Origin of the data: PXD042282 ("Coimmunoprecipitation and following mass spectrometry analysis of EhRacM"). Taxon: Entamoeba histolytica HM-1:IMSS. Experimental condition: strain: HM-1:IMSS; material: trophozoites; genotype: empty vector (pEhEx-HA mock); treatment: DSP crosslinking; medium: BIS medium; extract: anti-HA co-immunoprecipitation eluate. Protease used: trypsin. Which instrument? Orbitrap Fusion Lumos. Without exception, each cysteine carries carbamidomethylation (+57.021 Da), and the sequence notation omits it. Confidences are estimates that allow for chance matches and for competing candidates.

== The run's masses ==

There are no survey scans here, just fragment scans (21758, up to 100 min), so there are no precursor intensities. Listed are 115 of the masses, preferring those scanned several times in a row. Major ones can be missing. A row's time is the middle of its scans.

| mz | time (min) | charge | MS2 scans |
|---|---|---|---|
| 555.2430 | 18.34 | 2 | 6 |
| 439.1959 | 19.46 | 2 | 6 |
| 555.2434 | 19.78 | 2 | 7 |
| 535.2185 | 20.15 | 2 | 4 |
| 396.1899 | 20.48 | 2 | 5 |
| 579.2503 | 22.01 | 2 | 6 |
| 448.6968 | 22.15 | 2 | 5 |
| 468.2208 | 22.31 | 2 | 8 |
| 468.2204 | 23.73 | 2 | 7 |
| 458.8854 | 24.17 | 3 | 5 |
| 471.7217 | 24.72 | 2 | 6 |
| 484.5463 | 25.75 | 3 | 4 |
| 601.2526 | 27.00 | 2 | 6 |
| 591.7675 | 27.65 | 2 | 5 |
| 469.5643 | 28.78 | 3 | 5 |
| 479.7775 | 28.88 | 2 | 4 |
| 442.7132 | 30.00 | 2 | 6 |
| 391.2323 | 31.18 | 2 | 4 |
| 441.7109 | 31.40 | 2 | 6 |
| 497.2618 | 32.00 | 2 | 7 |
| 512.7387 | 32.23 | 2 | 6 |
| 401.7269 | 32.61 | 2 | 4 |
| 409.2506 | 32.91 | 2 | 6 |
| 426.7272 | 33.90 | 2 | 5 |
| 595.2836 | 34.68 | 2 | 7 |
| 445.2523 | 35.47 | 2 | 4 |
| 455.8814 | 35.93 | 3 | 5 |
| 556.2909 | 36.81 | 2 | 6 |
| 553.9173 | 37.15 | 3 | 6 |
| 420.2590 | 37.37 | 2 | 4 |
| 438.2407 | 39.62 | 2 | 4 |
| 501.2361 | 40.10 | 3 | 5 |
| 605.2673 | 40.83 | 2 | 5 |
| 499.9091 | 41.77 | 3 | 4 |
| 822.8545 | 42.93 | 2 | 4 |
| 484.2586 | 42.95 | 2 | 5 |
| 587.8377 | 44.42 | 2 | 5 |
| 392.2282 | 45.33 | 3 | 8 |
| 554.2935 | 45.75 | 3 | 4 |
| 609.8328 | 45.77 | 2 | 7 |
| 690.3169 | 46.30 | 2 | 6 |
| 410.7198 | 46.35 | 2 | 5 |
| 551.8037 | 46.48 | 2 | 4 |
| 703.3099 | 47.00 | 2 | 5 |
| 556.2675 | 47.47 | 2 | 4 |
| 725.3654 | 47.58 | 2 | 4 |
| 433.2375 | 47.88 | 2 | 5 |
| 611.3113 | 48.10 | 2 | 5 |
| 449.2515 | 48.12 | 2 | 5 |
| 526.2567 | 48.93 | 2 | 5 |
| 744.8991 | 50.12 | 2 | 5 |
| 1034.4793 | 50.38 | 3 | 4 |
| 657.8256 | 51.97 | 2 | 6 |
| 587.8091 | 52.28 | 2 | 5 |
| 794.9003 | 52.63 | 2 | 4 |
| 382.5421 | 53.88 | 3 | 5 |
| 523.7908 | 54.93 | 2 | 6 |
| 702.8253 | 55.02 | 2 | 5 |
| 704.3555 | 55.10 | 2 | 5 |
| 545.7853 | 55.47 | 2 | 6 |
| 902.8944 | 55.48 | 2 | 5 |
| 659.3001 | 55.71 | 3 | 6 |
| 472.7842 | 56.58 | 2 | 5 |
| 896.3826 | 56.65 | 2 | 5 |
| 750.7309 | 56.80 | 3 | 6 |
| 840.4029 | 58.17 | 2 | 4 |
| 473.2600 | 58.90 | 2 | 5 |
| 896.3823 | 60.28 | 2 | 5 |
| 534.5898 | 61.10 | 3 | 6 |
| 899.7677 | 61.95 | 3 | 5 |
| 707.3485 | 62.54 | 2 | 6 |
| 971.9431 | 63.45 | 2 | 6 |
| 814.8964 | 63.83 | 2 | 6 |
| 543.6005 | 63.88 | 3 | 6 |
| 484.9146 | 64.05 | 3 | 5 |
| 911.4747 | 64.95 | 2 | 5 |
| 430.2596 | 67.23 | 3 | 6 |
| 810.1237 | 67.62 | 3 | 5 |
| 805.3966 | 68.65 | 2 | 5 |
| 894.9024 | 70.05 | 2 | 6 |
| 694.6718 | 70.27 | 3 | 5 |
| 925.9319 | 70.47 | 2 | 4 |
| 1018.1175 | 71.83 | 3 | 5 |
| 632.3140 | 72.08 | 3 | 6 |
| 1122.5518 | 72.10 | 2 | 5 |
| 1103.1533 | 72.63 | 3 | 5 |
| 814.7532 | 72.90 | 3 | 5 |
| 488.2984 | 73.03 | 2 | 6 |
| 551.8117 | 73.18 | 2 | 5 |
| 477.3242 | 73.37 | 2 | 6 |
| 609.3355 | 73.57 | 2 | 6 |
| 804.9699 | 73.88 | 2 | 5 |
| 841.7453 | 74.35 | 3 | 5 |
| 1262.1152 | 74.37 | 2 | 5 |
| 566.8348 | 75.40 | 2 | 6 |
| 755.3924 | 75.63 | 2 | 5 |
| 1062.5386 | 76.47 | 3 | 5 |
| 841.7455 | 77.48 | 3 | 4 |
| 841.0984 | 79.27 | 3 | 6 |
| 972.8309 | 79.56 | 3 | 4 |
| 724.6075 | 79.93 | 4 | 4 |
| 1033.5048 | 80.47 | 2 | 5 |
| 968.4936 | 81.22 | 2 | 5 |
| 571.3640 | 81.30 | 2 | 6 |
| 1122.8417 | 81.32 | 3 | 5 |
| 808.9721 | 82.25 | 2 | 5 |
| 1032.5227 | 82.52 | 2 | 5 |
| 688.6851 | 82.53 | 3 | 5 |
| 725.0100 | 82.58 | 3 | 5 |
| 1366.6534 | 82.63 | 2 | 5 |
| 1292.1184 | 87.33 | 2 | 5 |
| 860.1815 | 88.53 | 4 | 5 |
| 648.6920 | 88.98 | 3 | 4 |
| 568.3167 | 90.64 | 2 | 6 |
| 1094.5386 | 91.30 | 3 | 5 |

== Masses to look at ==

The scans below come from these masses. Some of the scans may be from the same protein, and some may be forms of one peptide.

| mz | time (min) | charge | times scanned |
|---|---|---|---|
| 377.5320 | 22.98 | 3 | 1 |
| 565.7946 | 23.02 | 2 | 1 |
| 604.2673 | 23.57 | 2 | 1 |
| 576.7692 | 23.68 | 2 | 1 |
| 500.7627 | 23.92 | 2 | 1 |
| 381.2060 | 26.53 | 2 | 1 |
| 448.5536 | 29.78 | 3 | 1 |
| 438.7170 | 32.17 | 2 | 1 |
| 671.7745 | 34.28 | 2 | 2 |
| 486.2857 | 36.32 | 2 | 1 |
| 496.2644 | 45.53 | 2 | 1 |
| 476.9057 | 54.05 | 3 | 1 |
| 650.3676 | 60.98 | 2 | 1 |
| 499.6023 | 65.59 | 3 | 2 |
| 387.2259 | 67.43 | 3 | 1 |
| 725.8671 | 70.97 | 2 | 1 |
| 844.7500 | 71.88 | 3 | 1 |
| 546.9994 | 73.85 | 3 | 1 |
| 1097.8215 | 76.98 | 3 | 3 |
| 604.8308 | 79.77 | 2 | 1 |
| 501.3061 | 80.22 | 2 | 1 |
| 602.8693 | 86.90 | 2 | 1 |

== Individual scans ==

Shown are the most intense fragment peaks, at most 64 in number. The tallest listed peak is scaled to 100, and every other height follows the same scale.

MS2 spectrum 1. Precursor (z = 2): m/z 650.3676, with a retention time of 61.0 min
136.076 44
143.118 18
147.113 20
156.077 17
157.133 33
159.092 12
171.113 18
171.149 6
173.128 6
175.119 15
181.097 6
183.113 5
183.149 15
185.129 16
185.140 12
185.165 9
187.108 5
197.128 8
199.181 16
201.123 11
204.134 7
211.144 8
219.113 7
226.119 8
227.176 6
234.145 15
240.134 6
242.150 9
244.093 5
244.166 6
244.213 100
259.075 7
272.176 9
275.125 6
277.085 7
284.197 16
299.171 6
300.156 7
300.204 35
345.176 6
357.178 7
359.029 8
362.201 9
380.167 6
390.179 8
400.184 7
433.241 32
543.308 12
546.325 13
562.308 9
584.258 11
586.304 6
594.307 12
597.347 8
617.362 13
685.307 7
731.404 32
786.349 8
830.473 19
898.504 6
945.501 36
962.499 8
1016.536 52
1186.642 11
Likeliest peptide: LGIADVNAIAQSK (almost certain, 99%)
Protein: LIM zinc finger domain containing protein (EHI_025450, C4M332)
Explained peaks: a2+ at 143.118, y1+ at 147.113, b2+ at 171.113, y2+ at 234.145, int. GIA at 242.150, b3+ at 284.197, int. NAI at 299.171, int. IAD at 300.156, y3-NH3+ at 345.176, int. GIAD at 357.178, y3+ at 362.201, int. ADVN at 400.184, y4+ at 433.241, y5+ at 546.325, y6+ at 617.362, y7+ at 731.404, y8+ at 830.473, y9+ at 945.501, y10+ at 1016.536, y12+ at 1186.642

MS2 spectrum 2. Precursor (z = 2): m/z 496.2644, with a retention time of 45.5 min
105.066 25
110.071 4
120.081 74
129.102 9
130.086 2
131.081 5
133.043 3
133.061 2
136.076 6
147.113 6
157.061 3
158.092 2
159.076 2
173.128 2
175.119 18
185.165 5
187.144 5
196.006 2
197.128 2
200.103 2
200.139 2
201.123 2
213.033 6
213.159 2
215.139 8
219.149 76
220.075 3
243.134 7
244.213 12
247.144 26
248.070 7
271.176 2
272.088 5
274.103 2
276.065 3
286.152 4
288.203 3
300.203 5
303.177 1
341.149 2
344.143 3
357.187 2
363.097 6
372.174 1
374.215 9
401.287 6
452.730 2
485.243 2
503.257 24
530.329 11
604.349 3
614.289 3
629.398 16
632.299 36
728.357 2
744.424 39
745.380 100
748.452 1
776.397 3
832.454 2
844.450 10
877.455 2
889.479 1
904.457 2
Likeliest peptide: FVLEEAQR (almost certain, 99%)
Protein: Oxysterol binding protein, putative (EHI_074110, C4M300)
Explained peaks: Imm-F at 120.081, y1-NH3+ at 158.092, y1+ at 175.119, int. VL-CO at 185.165, int. AQ at 200.103, int. VL at 213.159, int. LE-CO at 215.139, a2+ at 219.149, int. LE at 243.134, b2+ at 247.144, y2-NH3+ at 286.152, y2+ at 303.177, y3-NH3+ at 357.187, int. LEE at 372.174, y3+ at 374.215, y4-H2O+ at 485.243, y4+ at 503.257, y5-H2O+ at 614.289, y5+ at 632.299, y6-NH3+ at 728.357, y6+ at 745.380, y7+ at 844.450
Likely co-fragmented peptide: SCDVELIR [z=2] - b2+ at 248.070, y2+ at 288.203, b3+ at 363.097, y3+ at 401.287, y4+ at 530.329, y5+ at 629.398, y6+ at 744.424, y7+ at 904.457

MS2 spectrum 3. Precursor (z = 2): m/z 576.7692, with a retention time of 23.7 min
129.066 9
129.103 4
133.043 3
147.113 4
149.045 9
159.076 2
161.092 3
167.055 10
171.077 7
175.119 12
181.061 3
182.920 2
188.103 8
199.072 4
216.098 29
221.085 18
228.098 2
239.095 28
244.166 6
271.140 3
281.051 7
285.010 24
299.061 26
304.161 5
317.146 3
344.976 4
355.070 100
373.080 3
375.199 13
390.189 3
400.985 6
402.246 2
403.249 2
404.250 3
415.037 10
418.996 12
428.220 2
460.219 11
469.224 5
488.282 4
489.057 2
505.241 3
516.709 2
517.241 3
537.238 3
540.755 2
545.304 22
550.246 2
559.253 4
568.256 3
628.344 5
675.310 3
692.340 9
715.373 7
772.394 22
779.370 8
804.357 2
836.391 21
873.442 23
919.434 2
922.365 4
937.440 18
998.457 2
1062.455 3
Likeliest peptide: TNTGSM[+15.9949]GLAER (almost certain, 99%)
Protein: LIM zinc finger domain containing protein (EHI_025450, C4M332)
Explained peaks: y1+ at 175.119, a2+ at 188.103, b2-NH3+ at 199.072, b2+ at 216.098, y2+ at 304.161, b3+ at 317.146, y3+ at 375.199, y7++ at 390.189, y9-H2O++ at 460.219, y9++ at 469.224, y4+ at 488.282, y10-H2O++ at 517.241, y5+ at 545.304, parent-NH3++ at 568.256, y6-CH4SO+ at 628.344, y6-NH3+ at 675.310, y6+ at 692.340, y7-CH4SO+ at 715.373, y8-CH4SO+ at 772.394, y7+ at 779.370, y8+ at 836.391, y9-CH4SO+ at 873.442, y9-H2O+ at 919.434, y9+ at 937.440

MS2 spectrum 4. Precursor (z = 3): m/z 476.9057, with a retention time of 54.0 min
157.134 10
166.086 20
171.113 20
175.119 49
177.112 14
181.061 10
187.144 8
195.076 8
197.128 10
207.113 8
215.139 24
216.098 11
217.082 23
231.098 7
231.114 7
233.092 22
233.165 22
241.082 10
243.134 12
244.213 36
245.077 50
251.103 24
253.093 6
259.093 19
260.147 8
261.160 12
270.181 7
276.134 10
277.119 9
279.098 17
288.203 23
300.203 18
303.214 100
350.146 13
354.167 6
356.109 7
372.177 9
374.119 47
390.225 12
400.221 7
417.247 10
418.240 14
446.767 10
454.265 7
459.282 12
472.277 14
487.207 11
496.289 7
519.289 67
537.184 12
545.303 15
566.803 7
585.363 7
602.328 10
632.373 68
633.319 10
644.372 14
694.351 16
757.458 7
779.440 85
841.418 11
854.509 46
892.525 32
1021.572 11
Likeliest peptide: YDEELFITDKR (almost certain, 99%)
Protein: Oxysterol binding protein, putative (EHI_074110, C4M300)
Explained peaks: y1+ at 175.119, int. IT-CO at 187.144, int. IT-H2O at 197.128, int. IT at 215.139, int. TD at 217.082, int. EE-CO at 231.098, int. LF-CO at 233.165, int. EE-H2O at 241.082, int. EL at 243.134, int. DE at 245.077, a2+ at 251.103, int. EE at 259.093, y4++ at 260.147, int. LF at 261.160, b2+ at 279.098, y2+ at 303.214, int. EEL-H2O at 354.167, int. DEE-H2O at 356.109, int. EEL at 372.177, int. DEE at 374.119, y6++ at 390.225, y3+ at 418.240, y7++ at 446.767, int. DEEL at 487.207, y4+ at 519.289, b4+ at 537.184, y9-H2O++ at 566.803, y5+ at 632.373, y10++ at 633.319, y6+ at 779.440, y7+ at 892.525, y8+ at 1021.572

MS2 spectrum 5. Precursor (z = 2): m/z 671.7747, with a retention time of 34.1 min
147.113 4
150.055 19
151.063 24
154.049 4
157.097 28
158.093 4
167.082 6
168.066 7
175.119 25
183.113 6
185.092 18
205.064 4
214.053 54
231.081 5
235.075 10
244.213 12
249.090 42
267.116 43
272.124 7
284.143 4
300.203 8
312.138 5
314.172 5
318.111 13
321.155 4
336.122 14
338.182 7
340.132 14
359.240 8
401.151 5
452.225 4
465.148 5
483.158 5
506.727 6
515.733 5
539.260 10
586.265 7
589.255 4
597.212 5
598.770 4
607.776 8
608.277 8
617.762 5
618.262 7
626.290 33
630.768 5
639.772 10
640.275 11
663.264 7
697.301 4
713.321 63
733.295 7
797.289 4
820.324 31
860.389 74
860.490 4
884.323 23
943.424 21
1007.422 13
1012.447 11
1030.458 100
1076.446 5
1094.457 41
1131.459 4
Likeliest peptide: TM[+15.9949]SM[+15.9949]FSSSNYR (almost certain, 99%)
Protein: Oxysterol binding protein, putative (EHI_074110, C4M300)
Explained peaks: y1-NH3+ at 158.093, y1+ at 175.119, b2-CH4SO+ at 185.092, b2-H2O+ at 231.081, b2+ at 249.090, b3-CH4SO+ at 272.124, b3-H2O+ at 318.111, y2-NH3+ at 321.155, b3+ at 336.122, y2+ at 338.182, y3+ at 452.225, b4-H2O+ at 465.148, b4+ at 483.158, y4+ at 539.260, y5-H2O+ at 608.277, y5+ at 626.290, parent-CH4SO++ at 639.772, parent-CH4SO++ isotope at 640.275, parent-NH3++ at 663.264, y6+ at 713.321, y7+ at 860.389, y8-CH4SO+ at 943.424, y8+ at 1007.422, y9-CH4SO+ at 1030.458, y9-H2O+ at 1076.446, y9+ at 1094.457

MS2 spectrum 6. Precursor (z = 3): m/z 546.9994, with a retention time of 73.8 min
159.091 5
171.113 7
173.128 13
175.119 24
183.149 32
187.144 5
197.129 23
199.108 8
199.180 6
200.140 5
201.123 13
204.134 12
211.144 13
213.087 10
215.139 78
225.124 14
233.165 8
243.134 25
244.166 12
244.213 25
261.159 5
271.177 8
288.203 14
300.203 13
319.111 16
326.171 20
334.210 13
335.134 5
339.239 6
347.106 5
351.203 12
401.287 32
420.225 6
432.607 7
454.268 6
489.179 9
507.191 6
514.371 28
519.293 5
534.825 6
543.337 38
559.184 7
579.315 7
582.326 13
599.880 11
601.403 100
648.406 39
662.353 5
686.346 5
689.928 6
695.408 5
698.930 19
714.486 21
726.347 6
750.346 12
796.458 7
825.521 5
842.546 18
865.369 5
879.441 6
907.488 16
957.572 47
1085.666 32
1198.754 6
Likeliest peptide: ELTPIKDQISLILR (almost certain, 99%)
Protein: Rho guanine nucleotide exchange factor, putative (EHI_099690, C4M6H2)
Explained peaks: int. TP-CO at 171.113, int. IS-CO at 173.128, y1+ at 175.119, int. PI-CO at 183.149, int. TP at 199.108, int. IS at 201.123, int. PI at 211.144, a2+ at 215.139, b2-H2O+ at 225.124, b2+ at 243.134, y2-NH3+ at 271.177, y2+ at 288.203, b3-H2O+ at 326.171, int. PIK at 339.239, y3+ at 401.287, y11+++ at 432.607, int. PIKD at 454.268, y4+ at 514.371, y9-NH3++ at 534.825, y9++ at 543.337, int. PIKDQ at 582.326, y10++ at 599.880, y5+ at 601.403, y11++ at 648.406, y12-H2O++ at 689.928, int. PIKDQI at 695.408, y12++ at 698.930, y6+ at 714.486, y7-NH3+ at 825.521, y7+ at 842.546, b8-H2O+ at 907.488, y8+ at 957.572, y9+ at 1085.666, y10+ at 1198.754

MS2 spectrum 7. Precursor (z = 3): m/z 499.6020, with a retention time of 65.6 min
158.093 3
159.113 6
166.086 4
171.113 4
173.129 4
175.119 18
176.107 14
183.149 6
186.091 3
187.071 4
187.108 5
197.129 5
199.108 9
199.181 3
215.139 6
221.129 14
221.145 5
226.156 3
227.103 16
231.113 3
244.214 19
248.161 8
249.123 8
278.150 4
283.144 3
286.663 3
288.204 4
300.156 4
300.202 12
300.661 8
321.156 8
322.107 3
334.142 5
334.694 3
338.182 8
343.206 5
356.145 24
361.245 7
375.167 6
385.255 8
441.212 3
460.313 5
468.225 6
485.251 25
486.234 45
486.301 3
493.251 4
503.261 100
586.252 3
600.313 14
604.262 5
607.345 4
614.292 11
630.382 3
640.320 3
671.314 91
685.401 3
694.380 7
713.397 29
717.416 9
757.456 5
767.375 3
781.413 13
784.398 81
Likeliest peptide: KPYNPLLGEFYR (almost certain, 99%)
Protein: Oxysterol binding protein, putative (EHI_074110, C4M300)
Explained peaks: y1-NH3+ at 158.093, int. LG at 171.113, y1+ at 175.119, int. GE at 187.071, b2+ at 226.156, int. LGE at 300.156, b5++ at 300.661, y2-NH3+ at 321.156, int. GEF at 334.142, y2+ at 338.182, int. PYN at 375.167, y3-NH3+ at 468.225, y3+ at 485.251, b4-NH3+ at 486.234, b4+ at 503.261, b5+ at 600.313, y4+ at 614.292, y5+ at 671.314, a6+ at 685.401, b6+ at 713.397, y6-NH3+ at 767.375, y6+ at 784.398
Likely co-fragmented peptide: FTPEEISSM[+15.9949]VLTK [z=3] - y2+ at 248.161, b2+ at 249.123, y3+ at 361.245, y4+ at 460.313, b5+ at 604.262, y5+ at 607.345, y6+ at 694.380, y7+ at 781.413

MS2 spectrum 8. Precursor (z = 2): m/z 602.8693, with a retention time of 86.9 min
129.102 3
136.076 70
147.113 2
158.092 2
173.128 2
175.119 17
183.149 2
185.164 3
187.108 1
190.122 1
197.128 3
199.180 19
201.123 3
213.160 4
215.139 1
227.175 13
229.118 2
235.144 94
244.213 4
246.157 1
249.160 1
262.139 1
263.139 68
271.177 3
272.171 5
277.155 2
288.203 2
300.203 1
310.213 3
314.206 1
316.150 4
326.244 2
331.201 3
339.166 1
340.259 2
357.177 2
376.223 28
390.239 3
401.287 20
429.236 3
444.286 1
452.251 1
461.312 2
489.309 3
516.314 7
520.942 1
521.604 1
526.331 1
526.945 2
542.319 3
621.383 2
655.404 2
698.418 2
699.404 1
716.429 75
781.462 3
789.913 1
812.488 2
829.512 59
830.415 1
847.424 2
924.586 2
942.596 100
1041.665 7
Likeliest peptide: YVLLISDLLR (almost certain, 99%)
Protein: Rho guanine nucleotide exchange factor, putative (EHI_099690, C4M6H2)
Explained peaks: Imm-Y at 136.076, y1-NH3+ at 158.092, int. IS-CO at 173.128, y1+ at 175.119, int. VL-CO at 185.164, int. LL-CO at 199.180, int. IS at 201.123, int. VL at 213.160, int. LL at 227.175, int. DL at 229.118, a2+ at 235.144, b2+ at 263.139, y2-NH3+ at 271.177, y2+ at 288.203, int. LIS at 314.206, int. ISD at 316.150, int. VLL at 326.244, int. LLI at 340.259, b3+ at 376.223, y3+ at 401.287, int. LISD at 429.236, a4+ at 461.312, b4+ at 489.309, y4+ at 516.314, y6-H2O+ at 698.418, y6-NH3+ at 699.404, y6+ at 716.429, y7-NH3+ at 812.488, y7+ at 829.512, y8-H2O+ at 924.586, y8+ at 942.596, y9+ at 1041.665

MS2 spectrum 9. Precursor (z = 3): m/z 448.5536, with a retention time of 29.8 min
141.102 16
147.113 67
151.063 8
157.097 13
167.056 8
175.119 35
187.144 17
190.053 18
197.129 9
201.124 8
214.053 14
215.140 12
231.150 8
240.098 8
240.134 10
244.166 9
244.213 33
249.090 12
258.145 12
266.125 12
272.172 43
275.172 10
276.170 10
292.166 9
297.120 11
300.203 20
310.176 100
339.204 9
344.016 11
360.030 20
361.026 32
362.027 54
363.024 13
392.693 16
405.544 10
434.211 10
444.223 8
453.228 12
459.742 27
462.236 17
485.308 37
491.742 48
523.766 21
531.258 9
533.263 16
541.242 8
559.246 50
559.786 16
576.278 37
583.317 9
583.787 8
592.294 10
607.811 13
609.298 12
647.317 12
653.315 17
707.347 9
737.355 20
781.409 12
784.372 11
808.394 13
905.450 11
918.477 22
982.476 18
Likeliest peptide: ITM[+15.9949]PTHVM[+15.9949]EPR (almost certain, 99%)
Protein: Oxysterol binding protein, putative (EHI_074110, C4M300)
Explained peaks: y1+ at 175.119, a2+ at 187.144, b2-H2O+ at 197.129, b2+ at 215.140, y2+ at 272.172, y6++ at 392.693, y7-H2O++ at 434.211, y8-CH4SO++ at 459.742, y8++ at 491.742, y5-CH4SO+ at 583.317, y5+ at 647.317, y6+ at 784.372, y8-CH4SO+ at 918.477, y8+ at 982.476

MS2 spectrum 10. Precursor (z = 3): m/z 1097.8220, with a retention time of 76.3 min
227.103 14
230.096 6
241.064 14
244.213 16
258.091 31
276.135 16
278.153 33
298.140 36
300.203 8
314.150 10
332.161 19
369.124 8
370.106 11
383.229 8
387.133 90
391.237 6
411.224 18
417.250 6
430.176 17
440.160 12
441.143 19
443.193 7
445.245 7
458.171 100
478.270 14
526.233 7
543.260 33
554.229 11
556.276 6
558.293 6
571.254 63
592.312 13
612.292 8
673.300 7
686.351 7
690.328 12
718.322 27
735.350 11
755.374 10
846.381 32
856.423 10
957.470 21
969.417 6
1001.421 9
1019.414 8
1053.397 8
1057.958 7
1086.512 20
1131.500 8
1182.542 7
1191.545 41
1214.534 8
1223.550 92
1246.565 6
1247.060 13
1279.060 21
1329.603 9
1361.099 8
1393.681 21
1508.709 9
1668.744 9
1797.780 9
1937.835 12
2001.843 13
Likeliest peptide: CPEALFQPSFLGM[+15.9949]ECNGIHETTYNSIMK with an M+1 precursor (highly likely, 90%)
Protein: Actin (EHI_107290, P11426)
Explained peaks: int. PE at 227.103, a2+ at 230.096, b2+ at 258.091, int. FQ at 276.135, y2+ at 278.153, int. PEA at 298.140, int. PSF-H2O at 314.150, int. PSF at 332.161, b3-H2O+ at 369.124, b3+ at 387.133, y3+ at 391.237, int. PEAL at 411.224, a4+ at 430.176, b4-H2O+ at 440.160, int. PSFL at 445.245, b4+ at 458.171, y4+ at 478.270, a5+ at 543.260, int. PEALF at 558.293, b5+ at 571.254, y5+ at 592.312, y10++ at 612.292, int. PEALFQ at 686.351, a6+ at 690.328, b6+ at 718.322, y6+ at 755.374, b7+ at 846.381, y7+ at 856.423, y8+ at 957.470, y9+ at 1086.512, y21-NH3++ at 1214.534, y12+ at 1393.681

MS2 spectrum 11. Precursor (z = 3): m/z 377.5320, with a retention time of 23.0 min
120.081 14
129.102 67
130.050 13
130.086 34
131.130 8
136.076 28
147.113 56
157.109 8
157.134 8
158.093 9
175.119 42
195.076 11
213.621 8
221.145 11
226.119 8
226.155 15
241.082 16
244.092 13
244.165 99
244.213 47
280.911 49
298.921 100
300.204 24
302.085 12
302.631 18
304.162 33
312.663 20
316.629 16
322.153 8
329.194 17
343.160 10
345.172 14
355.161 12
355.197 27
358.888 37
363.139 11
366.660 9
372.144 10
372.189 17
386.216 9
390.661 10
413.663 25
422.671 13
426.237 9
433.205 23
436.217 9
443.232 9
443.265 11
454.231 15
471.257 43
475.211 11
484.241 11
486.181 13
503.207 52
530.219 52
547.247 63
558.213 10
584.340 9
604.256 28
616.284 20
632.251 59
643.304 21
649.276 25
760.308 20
Likeliest peptide: KNEVLNEER (almost certain, 99%)
Protein: Oxysterol binding protein, putative (EHI_074110, C4M300)
Explained peaks: y1-H2O+ at 157.109, y1-NH3+ at 158.093, y1+ at 175.119, b2-NH3+ at 226.119, y2+ at 304.162, y5-NH3++ at 322.153, int. NEV at 343.160, b3-NH3+ at 355.161, b3+ at 372.189, y3+ at 433.205, a4+ at 443.265, b4-NH3+ at 454.231, b4+ at 471.257, y4-NH3+ at 530.219, y4+ at 547.247, b5+ at 584.340, y5-NH3+ at 643.304

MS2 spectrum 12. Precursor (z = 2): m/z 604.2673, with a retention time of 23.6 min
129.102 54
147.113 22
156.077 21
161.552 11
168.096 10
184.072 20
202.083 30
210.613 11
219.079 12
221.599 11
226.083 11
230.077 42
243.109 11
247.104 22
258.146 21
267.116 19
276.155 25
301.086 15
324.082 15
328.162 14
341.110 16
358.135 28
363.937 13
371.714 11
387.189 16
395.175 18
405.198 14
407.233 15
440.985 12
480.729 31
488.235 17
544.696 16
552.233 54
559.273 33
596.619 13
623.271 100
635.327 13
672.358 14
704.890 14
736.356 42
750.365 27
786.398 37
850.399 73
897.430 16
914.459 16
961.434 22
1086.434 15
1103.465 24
Likeliest peptide: NDQNLAM[+15.9949]EEK (almost certain, 99%)
Protein: Oxysterol binding protein, putative (EHI_074110, C4M300)
Explained peaks: y1-H2O+ at 129.102, y1+ at 147.113, a2+ at 202.083, int. AM[+15.9949] at 219.079, b2+ at 230.077, int. QN at 243.109, y2-H2O+ at 258.146, y2+ at 276.155, b3-NH3+ at 341.110, b3+ at 358.135, y3-H2O+ at 387.189, y3+ at 405.198, y8-H2O++ at 480.729, y4-CH4SO+ at 488.235, y4+ at 552.233, y5-CH4SO+ at 559.273, y5+ at 623.271, y6-CH4SO+ at 672.358, y6+ at 736.356, y7-CH4SO+ at 786.398, y7+ at 850.399, y8-CH4SO+ at 914.459, y8-NH3+ at 961.434

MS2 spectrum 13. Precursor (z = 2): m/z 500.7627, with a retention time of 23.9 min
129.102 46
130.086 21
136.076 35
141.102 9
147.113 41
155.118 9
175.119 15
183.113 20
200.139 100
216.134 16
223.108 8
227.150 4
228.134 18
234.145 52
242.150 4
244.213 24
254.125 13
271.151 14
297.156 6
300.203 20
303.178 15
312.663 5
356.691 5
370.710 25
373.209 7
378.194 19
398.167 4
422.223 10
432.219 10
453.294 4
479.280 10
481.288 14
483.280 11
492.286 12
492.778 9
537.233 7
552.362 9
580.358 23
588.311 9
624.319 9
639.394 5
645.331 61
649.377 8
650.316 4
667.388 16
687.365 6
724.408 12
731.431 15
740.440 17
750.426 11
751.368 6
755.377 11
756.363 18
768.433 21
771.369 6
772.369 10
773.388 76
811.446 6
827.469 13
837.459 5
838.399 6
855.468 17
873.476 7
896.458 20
Likeliest peptide: NIQGGVEQR (almost certain, 99%)
Protein: LIM zinc finger domain containing protein (EHI_025450, C4M332)
Explained peaks: y1+ at 175.119, a2+ at 200.139, b2+ at 228.134, y2+ at 303.178, y7-H2O++ at 378.194, y3+ at 432.219, y5+ at 588.311, y6+ at 645.331, y7-H2O+ at 755.377, y7-NH3+ at 756.363, y7+ at 773.388
Likely co-fragmented peptide: YSTINM[+15.9949]EK [z=2] - y1+ at 147.113, y4+ at 537.233, y5+ at 650.316, y6+ at 751.368, y7+ at 838.399

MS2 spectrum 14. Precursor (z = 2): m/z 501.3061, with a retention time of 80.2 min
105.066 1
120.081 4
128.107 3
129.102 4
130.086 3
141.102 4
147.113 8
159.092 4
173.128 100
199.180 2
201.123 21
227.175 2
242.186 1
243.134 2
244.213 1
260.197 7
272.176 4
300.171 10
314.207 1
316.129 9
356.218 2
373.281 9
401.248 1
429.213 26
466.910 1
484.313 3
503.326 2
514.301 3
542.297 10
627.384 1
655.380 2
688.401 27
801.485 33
Likeliest peptide: SIIWEILK (highly likely, 90%); alternatively SIIWELLK (less likely, 5%)
Protein: Oxysterol binding protein, putative (EHI_074110, C4M300)
Explained peaks (best match): y1-H2O+ at 129.102, y1-NH3+ at 130.086, y1+ at 147.113, Imm-W at 159.092, a2+ at 173.128, int. II-CO at 199.180, b2+ at 201.123, int. II at 227.175, y2-H2O+ at 242.186, int. EI at 243.134, y2+ at 260.197, int. IW-CO at 272.176, int. IW at 300.171, b3+ at 314.207, int. WE at 316.129, int. EIL at 356.218, y3+ at 373.281, y6++ at 401.248, int. IWE at 429.213, y4-H2O+ at 484.313, int. IIWE at 542.297, y5+ at 688.401, y6+ at 801.485

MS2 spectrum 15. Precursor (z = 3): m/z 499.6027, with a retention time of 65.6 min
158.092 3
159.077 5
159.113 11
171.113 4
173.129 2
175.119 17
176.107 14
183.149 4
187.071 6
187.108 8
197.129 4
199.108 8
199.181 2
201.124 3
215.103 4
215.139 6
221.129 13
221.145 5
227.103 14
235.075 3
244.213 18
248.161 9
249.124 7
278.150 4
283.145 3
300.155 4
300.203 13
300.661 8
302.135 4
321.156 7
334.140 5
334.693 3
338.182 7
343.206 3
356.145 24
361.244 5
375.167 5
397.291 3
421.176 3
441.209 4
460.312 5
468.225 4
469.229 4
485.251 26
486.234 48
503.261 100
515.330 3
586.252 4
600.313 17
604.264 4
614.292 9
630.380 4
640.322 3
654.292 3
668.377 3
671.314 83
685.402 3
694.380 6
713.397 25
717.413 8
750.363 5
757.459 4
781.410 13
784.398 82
The same precursor as scan 7 and at about the same time. Shared peaks include scan 7's b5++, b6+, y1+, y2+, y3+, y4+, y5+ and y6+.
Likeliest peptide: KPYNPLLGEFYR (almost certain, 99%)
Protein: Oxysterol binding protein, putative (EHI_074110, C4M300)
Explained peaks: y1-NH3+ at 158.092, int. GE-CO at 159.077, int. LG at 171.113, y1+ at 175.119, int. GE at 187.071, int. LGE at 300.155, b5++ at 300.661, y2-NH3+ at 321.156, int. GEF at 334.140, y2+ at 338.182, int. PYN at 375.167, y3-NH3+ at 468.225, y3+ at 485.251, b4-NH3+ at 486.234, b4+ at 503.261, b5+ at 600.313, y4+ at 614.292, y5-NH3+ at 654.292, y5+ at 671.314, a6+ at 685.402, b6+ at 713.397, y6+ at 784.398
Likely co-fragmented peptide: FTPEEISSM[+15.9949]VLTK [z=3] - y2+ at 248.161, b2+ at 249.124, y3+ at 361.244, y4+ at 460.312, b5+ at 604.264, y6+ at 694.380, y7+ at 781.410

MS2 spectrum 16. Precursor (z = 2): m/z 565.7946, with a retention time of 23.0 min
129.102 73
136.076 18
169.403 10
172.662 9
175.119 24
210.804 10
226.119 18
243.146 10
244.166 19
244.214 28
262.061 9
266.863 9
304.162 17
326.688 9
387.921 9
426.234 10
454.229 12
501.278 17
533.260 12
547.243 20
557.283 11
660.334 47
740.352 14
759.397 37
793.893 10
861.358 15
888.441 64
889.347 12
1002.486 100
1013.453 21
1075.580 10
The same neutral mass as scan 11, at another charge and at about the same time. Shared peaks include scan 11's y1+, y2+ and y4+.
Likeliest peptide: KNEVLNEER (almost certain, 99%)
Protein: Oxysterol binding protein, putative (EHI_074110, C4M300)
Explained peaks: y1+ at 175.119, b2-NH3+ at 226.119, b2+ at 243.146, y2+ at 304.162, b4-NH3+ at 454.229, y4+ at 547.243, parent-NH3++ at 557.283, y5+ at 660.334, y6+ at 759.397, y7+ at 888.441, y8+ at 1002.486

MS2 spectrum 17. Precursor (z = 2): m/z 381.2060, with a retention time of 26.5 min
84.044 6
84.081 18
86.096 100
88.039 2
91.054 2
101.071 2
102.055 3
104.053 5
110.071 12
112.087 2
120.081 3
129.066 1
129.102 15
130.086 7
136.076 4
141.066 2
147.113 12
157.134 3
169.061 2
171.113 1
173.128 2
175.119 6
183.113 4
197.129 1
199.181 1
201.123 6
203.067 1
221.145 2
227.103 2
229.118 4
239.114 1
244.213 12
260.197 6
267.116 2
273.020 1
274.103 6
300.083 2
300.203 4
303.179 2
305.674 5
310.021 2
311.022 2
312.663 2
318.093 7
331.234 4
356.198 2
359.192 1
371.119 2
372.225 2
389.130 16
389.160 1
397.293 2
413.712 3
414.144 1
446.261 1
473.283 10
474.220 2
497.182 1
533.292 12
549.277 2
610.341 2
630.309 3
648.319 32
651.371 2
Likeliest peptide: IDSDAIK (almost certain, 99%)
Protein: Oxysterol binding protein, putative (EHI_074110, C4M300)
Explained peaks: Imm-K-NH3 at 84.081, Imm-L/I at 86.096, Imm-D at 88.039, y1-H2O+ at 129.102, y1-NH3+ at 130.086, y1+ at 147.113, a2+ at 201.123, int. DS at 203.067, b2+ at 229.118, y2+ at 260.197, int. SDA at 274.103, int. DSD-H2O at 300.083, int. DSD at 318.093, y3+ at 331.234, int. DSDA at 389.130, y4+ at 446.261, y5+ at 533.292, y6-H2O+ at 630.309, y6+ at 648.319

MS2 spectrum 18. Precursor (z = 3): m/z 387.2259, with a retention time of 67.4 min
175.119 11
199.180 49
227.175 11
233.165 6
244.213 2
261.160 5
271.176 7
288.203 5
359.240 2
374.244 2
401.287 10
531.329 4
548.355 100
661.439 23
Likeliest peptide: HTLM[+15.9949]FIILR (highly likely, 85%)
Protein: DOCKER domain-containing protein (EHI_184500, C4M6S5)
Explained peaks: y1+ at 175.119, y2-NH3+ at 271.176, y2+ at 288.203, int. FII at 374.244, y3+ at 401.287, y5+ at 661.439

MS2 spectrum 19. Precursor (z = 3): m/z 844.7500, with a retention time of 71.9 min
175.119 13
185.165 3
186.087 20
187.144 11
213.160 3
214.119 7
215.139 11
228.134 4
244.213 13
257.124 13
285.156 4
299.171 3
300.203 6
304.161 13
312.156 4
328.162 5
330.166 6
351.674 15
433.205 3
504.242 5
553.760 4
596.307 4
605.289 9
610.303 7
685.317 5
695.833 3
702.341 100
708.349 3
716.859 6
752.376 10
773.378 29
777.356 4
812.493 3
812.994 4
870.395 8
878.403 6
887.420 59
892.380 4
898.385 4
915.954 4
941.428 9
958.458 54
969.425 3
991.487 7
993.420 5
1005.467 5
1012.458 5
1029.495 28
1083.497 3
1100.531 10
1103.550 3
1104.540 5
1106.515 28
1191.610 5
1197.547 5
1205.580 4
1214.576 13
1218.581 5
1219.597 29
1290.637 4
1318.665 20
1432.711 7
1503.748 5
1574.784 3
Likeliest peptide: LTDYFTHLDLVNAAANAPTAEER (almost certain, 98%)
Protein: Oxysterol binding protein, putative (EHI_074110, C4M300)
Explained peaks: y1+ at 175.119, int. LV-CO at 185.165, int. NA at 186.087, a2+ at 187.144, int. LV at 213.160, int. VN at 214.119, b2+ at 215.139, int. NAA at 257.124, int. VNA at 285.156, y2+ at 304.161, b3-H2O+ at 312.156, int. NAAA at 328.162, b3+ at 330.166, y6++ at 351.674, y3+ at 433.205, y4+ at 504.242, b9++ at 553.760, y5+ at 605.289, b10++ at 610.303, y6-NH3+ at 685.317, y6+ at 702.341, b12-NH3++ at 708.349, b12++ at 716.859, b13++ at 752.376, y7+ at 773.378, y8-NH3+ at 870.395, b7+ at 878.403, y8+ at 887.420, b17++ at 915.954, y9-NH3+ at 941.428, y9+ at 958.458, b8+ at 991.487, y10+ at 1029.495, y11-NH3+ at 1083.497, y11+ at 1100.531, b9+ at 1106.515, a10+ at 1191.610, y12-NH3+ at 1197.547, y12+ at 1214.576, b10+ at 1219.597, b11+ at 1318.665, b12+ at 1432.711, b13+ at 1503.748, b14+ at 1574.784

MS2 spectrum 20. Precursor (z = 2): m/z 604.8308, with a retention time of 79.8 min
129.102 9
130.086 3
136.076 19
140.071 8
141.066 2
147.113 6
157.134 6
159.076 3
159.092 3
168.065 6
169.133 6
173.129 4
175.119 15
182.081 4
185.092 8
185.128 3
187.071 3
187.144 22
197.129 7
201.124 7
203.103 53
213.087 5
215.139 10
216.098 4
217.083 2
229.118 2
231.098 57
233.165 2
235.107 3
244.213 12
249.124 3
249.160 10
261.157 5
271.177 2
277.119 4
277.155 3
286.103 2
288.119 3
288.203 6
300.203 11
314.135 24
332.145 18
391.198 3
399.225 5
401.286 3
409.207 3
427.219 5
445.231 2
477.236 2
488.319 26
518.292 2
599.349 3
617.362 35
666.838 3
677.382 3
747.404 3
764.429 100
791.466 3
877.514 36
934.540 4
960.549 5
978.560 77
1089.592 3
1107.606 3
Likeliest peptide: TETLFESLLR (almost certain, 99%)
Protein: Rho guanine nucleotide exchange factor, putative (EHI_099690, C4M6H2)
Explained peaks: int. SL-CO at 173.129, y1+ at 175.119, int. TL-CO at 187.144, int. TL-H2O at 197.129, int. SL at 201.124, a2+ at 203.103, b2-H2O+ at 213.087, int. TL at 215.139, int. ES at 217.083, b2+ at 231.098, int. FE-CO at 249.124, y2-NH3+ at 271.177, int. FE at 277.119, y2+ at 288.203, b3-H2O+ at 314.135, b3+ at 332.145, y3+ at 401.286, b4-H2O+ at 427.219, b4+ at 445.231, int. LFES at 477.236, y4+ at 488.319, y5-H2O+ at 599.349, y5+ at 617.362, y6-NH3+ at 747.404, y6+ at 764.429, y7+ at 877.514, y8-H2O+ at 960.549, y8+ at 978.560, y9-H2O+ at 1089.592, y9+ at 1107.606

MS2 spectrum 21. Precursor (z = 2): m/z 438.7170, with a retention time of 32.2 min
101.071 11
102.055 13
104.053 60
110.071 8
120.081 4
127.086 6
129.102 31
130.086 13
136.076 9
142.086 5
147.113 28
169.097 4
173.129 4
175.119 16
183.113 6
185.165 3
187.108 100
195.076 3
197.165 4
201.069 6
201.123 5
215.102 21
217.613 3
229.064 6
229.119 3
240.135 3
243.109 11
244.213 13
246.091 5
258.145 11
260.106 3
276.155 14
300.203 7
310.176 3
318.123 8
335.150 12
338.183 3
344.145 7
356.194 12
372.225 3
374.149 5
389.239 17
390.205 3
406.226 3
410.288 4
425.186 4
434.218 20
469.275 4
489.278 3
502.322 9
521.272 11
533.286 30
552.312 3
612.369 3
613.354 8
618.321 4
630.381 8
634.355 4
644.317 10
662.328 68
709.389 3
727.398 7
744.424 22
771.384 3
Likeliest peptide: no confident match
Part of the spectrum fits: MNQIIEK [z=2] - y1+ at 147.113, b2+ at 246.091, y2+ at 276.155, b3+ at 374.149, y3+ at 389.239, y4+ at 502.322, y5+ at 630.381, y6+ at 744.424

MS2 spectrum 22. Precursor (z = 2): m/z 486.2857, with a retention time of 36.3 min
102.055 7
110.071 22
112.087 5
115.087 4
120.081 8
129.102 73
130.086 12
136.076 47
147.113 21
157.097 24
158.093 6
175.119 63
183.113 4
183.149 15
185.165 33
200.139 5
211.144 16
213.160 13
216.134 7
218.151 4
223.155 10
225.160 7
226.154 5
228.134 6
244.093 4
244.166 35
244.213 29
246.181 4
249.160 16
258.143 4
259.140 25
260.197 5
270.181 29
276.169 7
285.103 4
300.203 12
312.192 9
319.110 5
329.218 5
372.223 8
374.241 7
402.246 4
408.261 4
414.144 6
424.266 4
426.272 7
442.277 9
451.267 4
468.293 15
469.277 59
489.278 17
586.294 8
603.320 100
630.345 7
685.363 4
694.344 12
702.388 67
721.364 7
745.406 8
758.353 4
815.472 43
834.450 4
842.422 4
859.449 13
Likeliest peptide: GVLVNSQVR (almost certain, 99%)
Protein: LIM zinc finger domain containing protein (EHI_025450, C4M332)
Explained peaks: Imm-R-NH3 at 112.087, a2+ at 129.102, b2+ at 157.097, y1-NH3+ at 158.093, y1+ at 175.119, int. VL-CO at 185.165, int. QV-CO at 200.139, int. VL at 213.160, int. QV at 228.134, b3+ at 270.181, y3+ at 402.246, int. VLVN at 426.272, y4+ at 489.278, y5-NH3+ at 586.294, y5+ at 603.320, y6-NH3+ at 685.363, y6+ at 702.388, y7+ at 815.472

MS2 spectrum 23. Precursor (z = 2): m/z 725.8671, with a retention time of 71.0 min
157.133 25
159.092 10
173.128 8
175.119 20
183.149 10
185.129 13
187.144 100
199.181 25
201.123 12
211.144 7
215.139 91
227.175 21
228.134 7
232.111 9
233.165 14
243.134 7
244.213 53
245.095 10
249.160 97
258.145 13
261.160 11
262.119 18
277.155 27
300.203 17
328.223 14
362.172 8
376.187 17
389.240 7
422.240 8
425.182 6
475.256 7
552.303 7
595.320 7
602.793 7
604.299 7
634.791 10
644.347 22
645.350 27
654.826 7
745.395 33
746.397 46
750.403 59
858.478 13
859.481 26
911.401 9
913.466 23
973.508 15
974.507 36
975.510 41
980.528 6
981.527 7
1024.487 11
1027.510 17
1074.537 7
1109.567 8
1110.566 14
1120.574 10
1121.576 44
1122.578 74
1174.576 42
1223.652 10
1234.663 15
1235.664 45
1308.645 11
Likeliest peptide: YIFNYPTYLEK (almost certain, 99%)
Protein: Rho guanine nucleotide exchange factor, putative (EHI_099690, C4M6H2)
Explained peaks: a2+ at 249.160, y2-H2O+ at 258.145, b2+ at 277.155, int. YPT at 362.172, y3+ at 389.240, int. FNY at 425.182, int. PTYL at 475.256, y4+ at 552.303, int. PTYLE at 604.299, y6+ at 750.403, y7+ at 913.466, y8+ at 1027.510, y9+ at 1174.576
Likely co-fragmented peptide: TIIFDITGGNQIR [z=2] - y1+ at 175.119, b2+ at 215.139, b3+ at 328.223, y6+ at 644.347, y7+ at 745.395, y8+ at 858.478, y9+ at 973.508, y10+ at 1120.574

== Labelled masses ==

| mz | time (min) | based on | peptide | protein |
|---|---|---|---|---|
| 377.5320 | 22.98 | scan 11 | KNEVLNEER | Oxysterol binding protein, putative (C4M300) |
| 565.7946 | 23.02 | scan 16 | KNEVLNEER | Oxysterol binding protein, putative (C4M300) |
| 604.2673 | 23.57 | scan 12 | NDQNLAM[+15.9949]EEK | Oxysterol binding protein, putative (C4M300) |
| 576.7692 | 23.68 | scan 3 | TNTGSM[+15.9949]GLAER | LIM zinc finger domain containing protein (C4M332) |
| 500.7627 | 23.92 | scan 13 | NIQGGVEQR | LIM zinc finger domain containing protein (C4M332) |
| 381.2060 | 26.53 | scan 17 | IDSDAIK | Oxysterol binding protein, putative (C4M300) |
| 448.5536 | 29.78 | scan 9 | ITM[+15.9949]PTHVM[+15.9949]EPR | Oxysterol binding protein, putative (C4M300) |
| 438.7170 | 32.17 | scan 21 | no label | - |
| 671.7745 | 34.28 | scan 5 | TM[+15.9949]SM[+15.9949]FSSSNYR | Oxysterol binding protein, putative (C4M300) |
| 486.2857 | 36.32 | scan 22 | GVLVNSQVR | LIM zinc finger domain containing protein (C4M332) |
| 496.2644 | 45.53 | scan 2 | FVLEEAQR | Oxysterol binding protein, putative (C4M300) |
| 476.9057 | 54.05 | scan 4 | YDEELFITDKR | Oxysterol binding protein, putative (C4M300) |
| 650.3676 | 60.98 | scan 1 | LGIADVNAIAQSK | LIM zinc finger domain containing protein (C4M332) |
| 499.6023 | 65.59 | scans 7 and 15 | KPYNPLLGEFYR | Oxysterol binding protein, putative (C4M300) |
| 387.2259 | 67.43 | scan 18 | HTLM[+15.9949]FIILR | DOCKER domain-containing protein (C4M6S5) |
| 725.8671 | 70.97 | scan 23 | YIFNYPTYLEK | Rho guanine nucleotide exchange factor, putative (C4M6H2) |
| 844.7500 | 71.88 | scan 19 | LTDYFTHLDLVNAAANAPTAEER | Oxysterol binding protein, putative (C4M300) |
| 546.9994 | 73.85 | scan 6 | ELTPIKDQISLILR | Rho guanine nucleotide exchange factor, putative (C4M6H2) |
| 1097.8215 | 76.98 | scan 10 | CPEALFQPSFLGM[+15.9949]ECNGIHETTYNSIMK with an M+1 precursor | EHI_107290 |
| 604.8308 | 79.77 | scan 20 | TETLFESLLR | Rho guanine nucleotide exchange factor, putative (C4M6H2) |
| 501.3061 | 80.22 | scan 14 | SIIWEILK | Oxysterol binding protein, putative (C4M300) |
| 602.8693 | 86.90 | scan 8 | YVLLISDLLR | Rho guanine nucleotide exchange factor, putative (C4M6H2) |

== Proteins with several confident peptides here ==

- Scans 1, 3, 13 and 22: 4 peptides of LIM zinc finger domain containing protein (EHI_025450, C4M332). These scans cover residues 88-96, 115-123, 130-140 and 170-182 of its 228 residues.
- Scans 2, 4, 5, 7, 9, 11, 12, 14, 15, 16, 17 and 19: 10 peptides of Oxysterol binding protein, putative (EHI_074110, C4M300). These scans cover residues 7-13, 41-48, 59-69, 75-97, 118-129, 243-253, 274-284, 331-348 and 405-413 of its 490 residues.
- Scans 6, 8, 20 and 23: 4 peptides of Rho guanine nucleotide exchange factor, putative (EHI_099690, C4M6H2). These scans cover residues 214-227, 266-276, 322-331 and 435-444 of its 526 residues.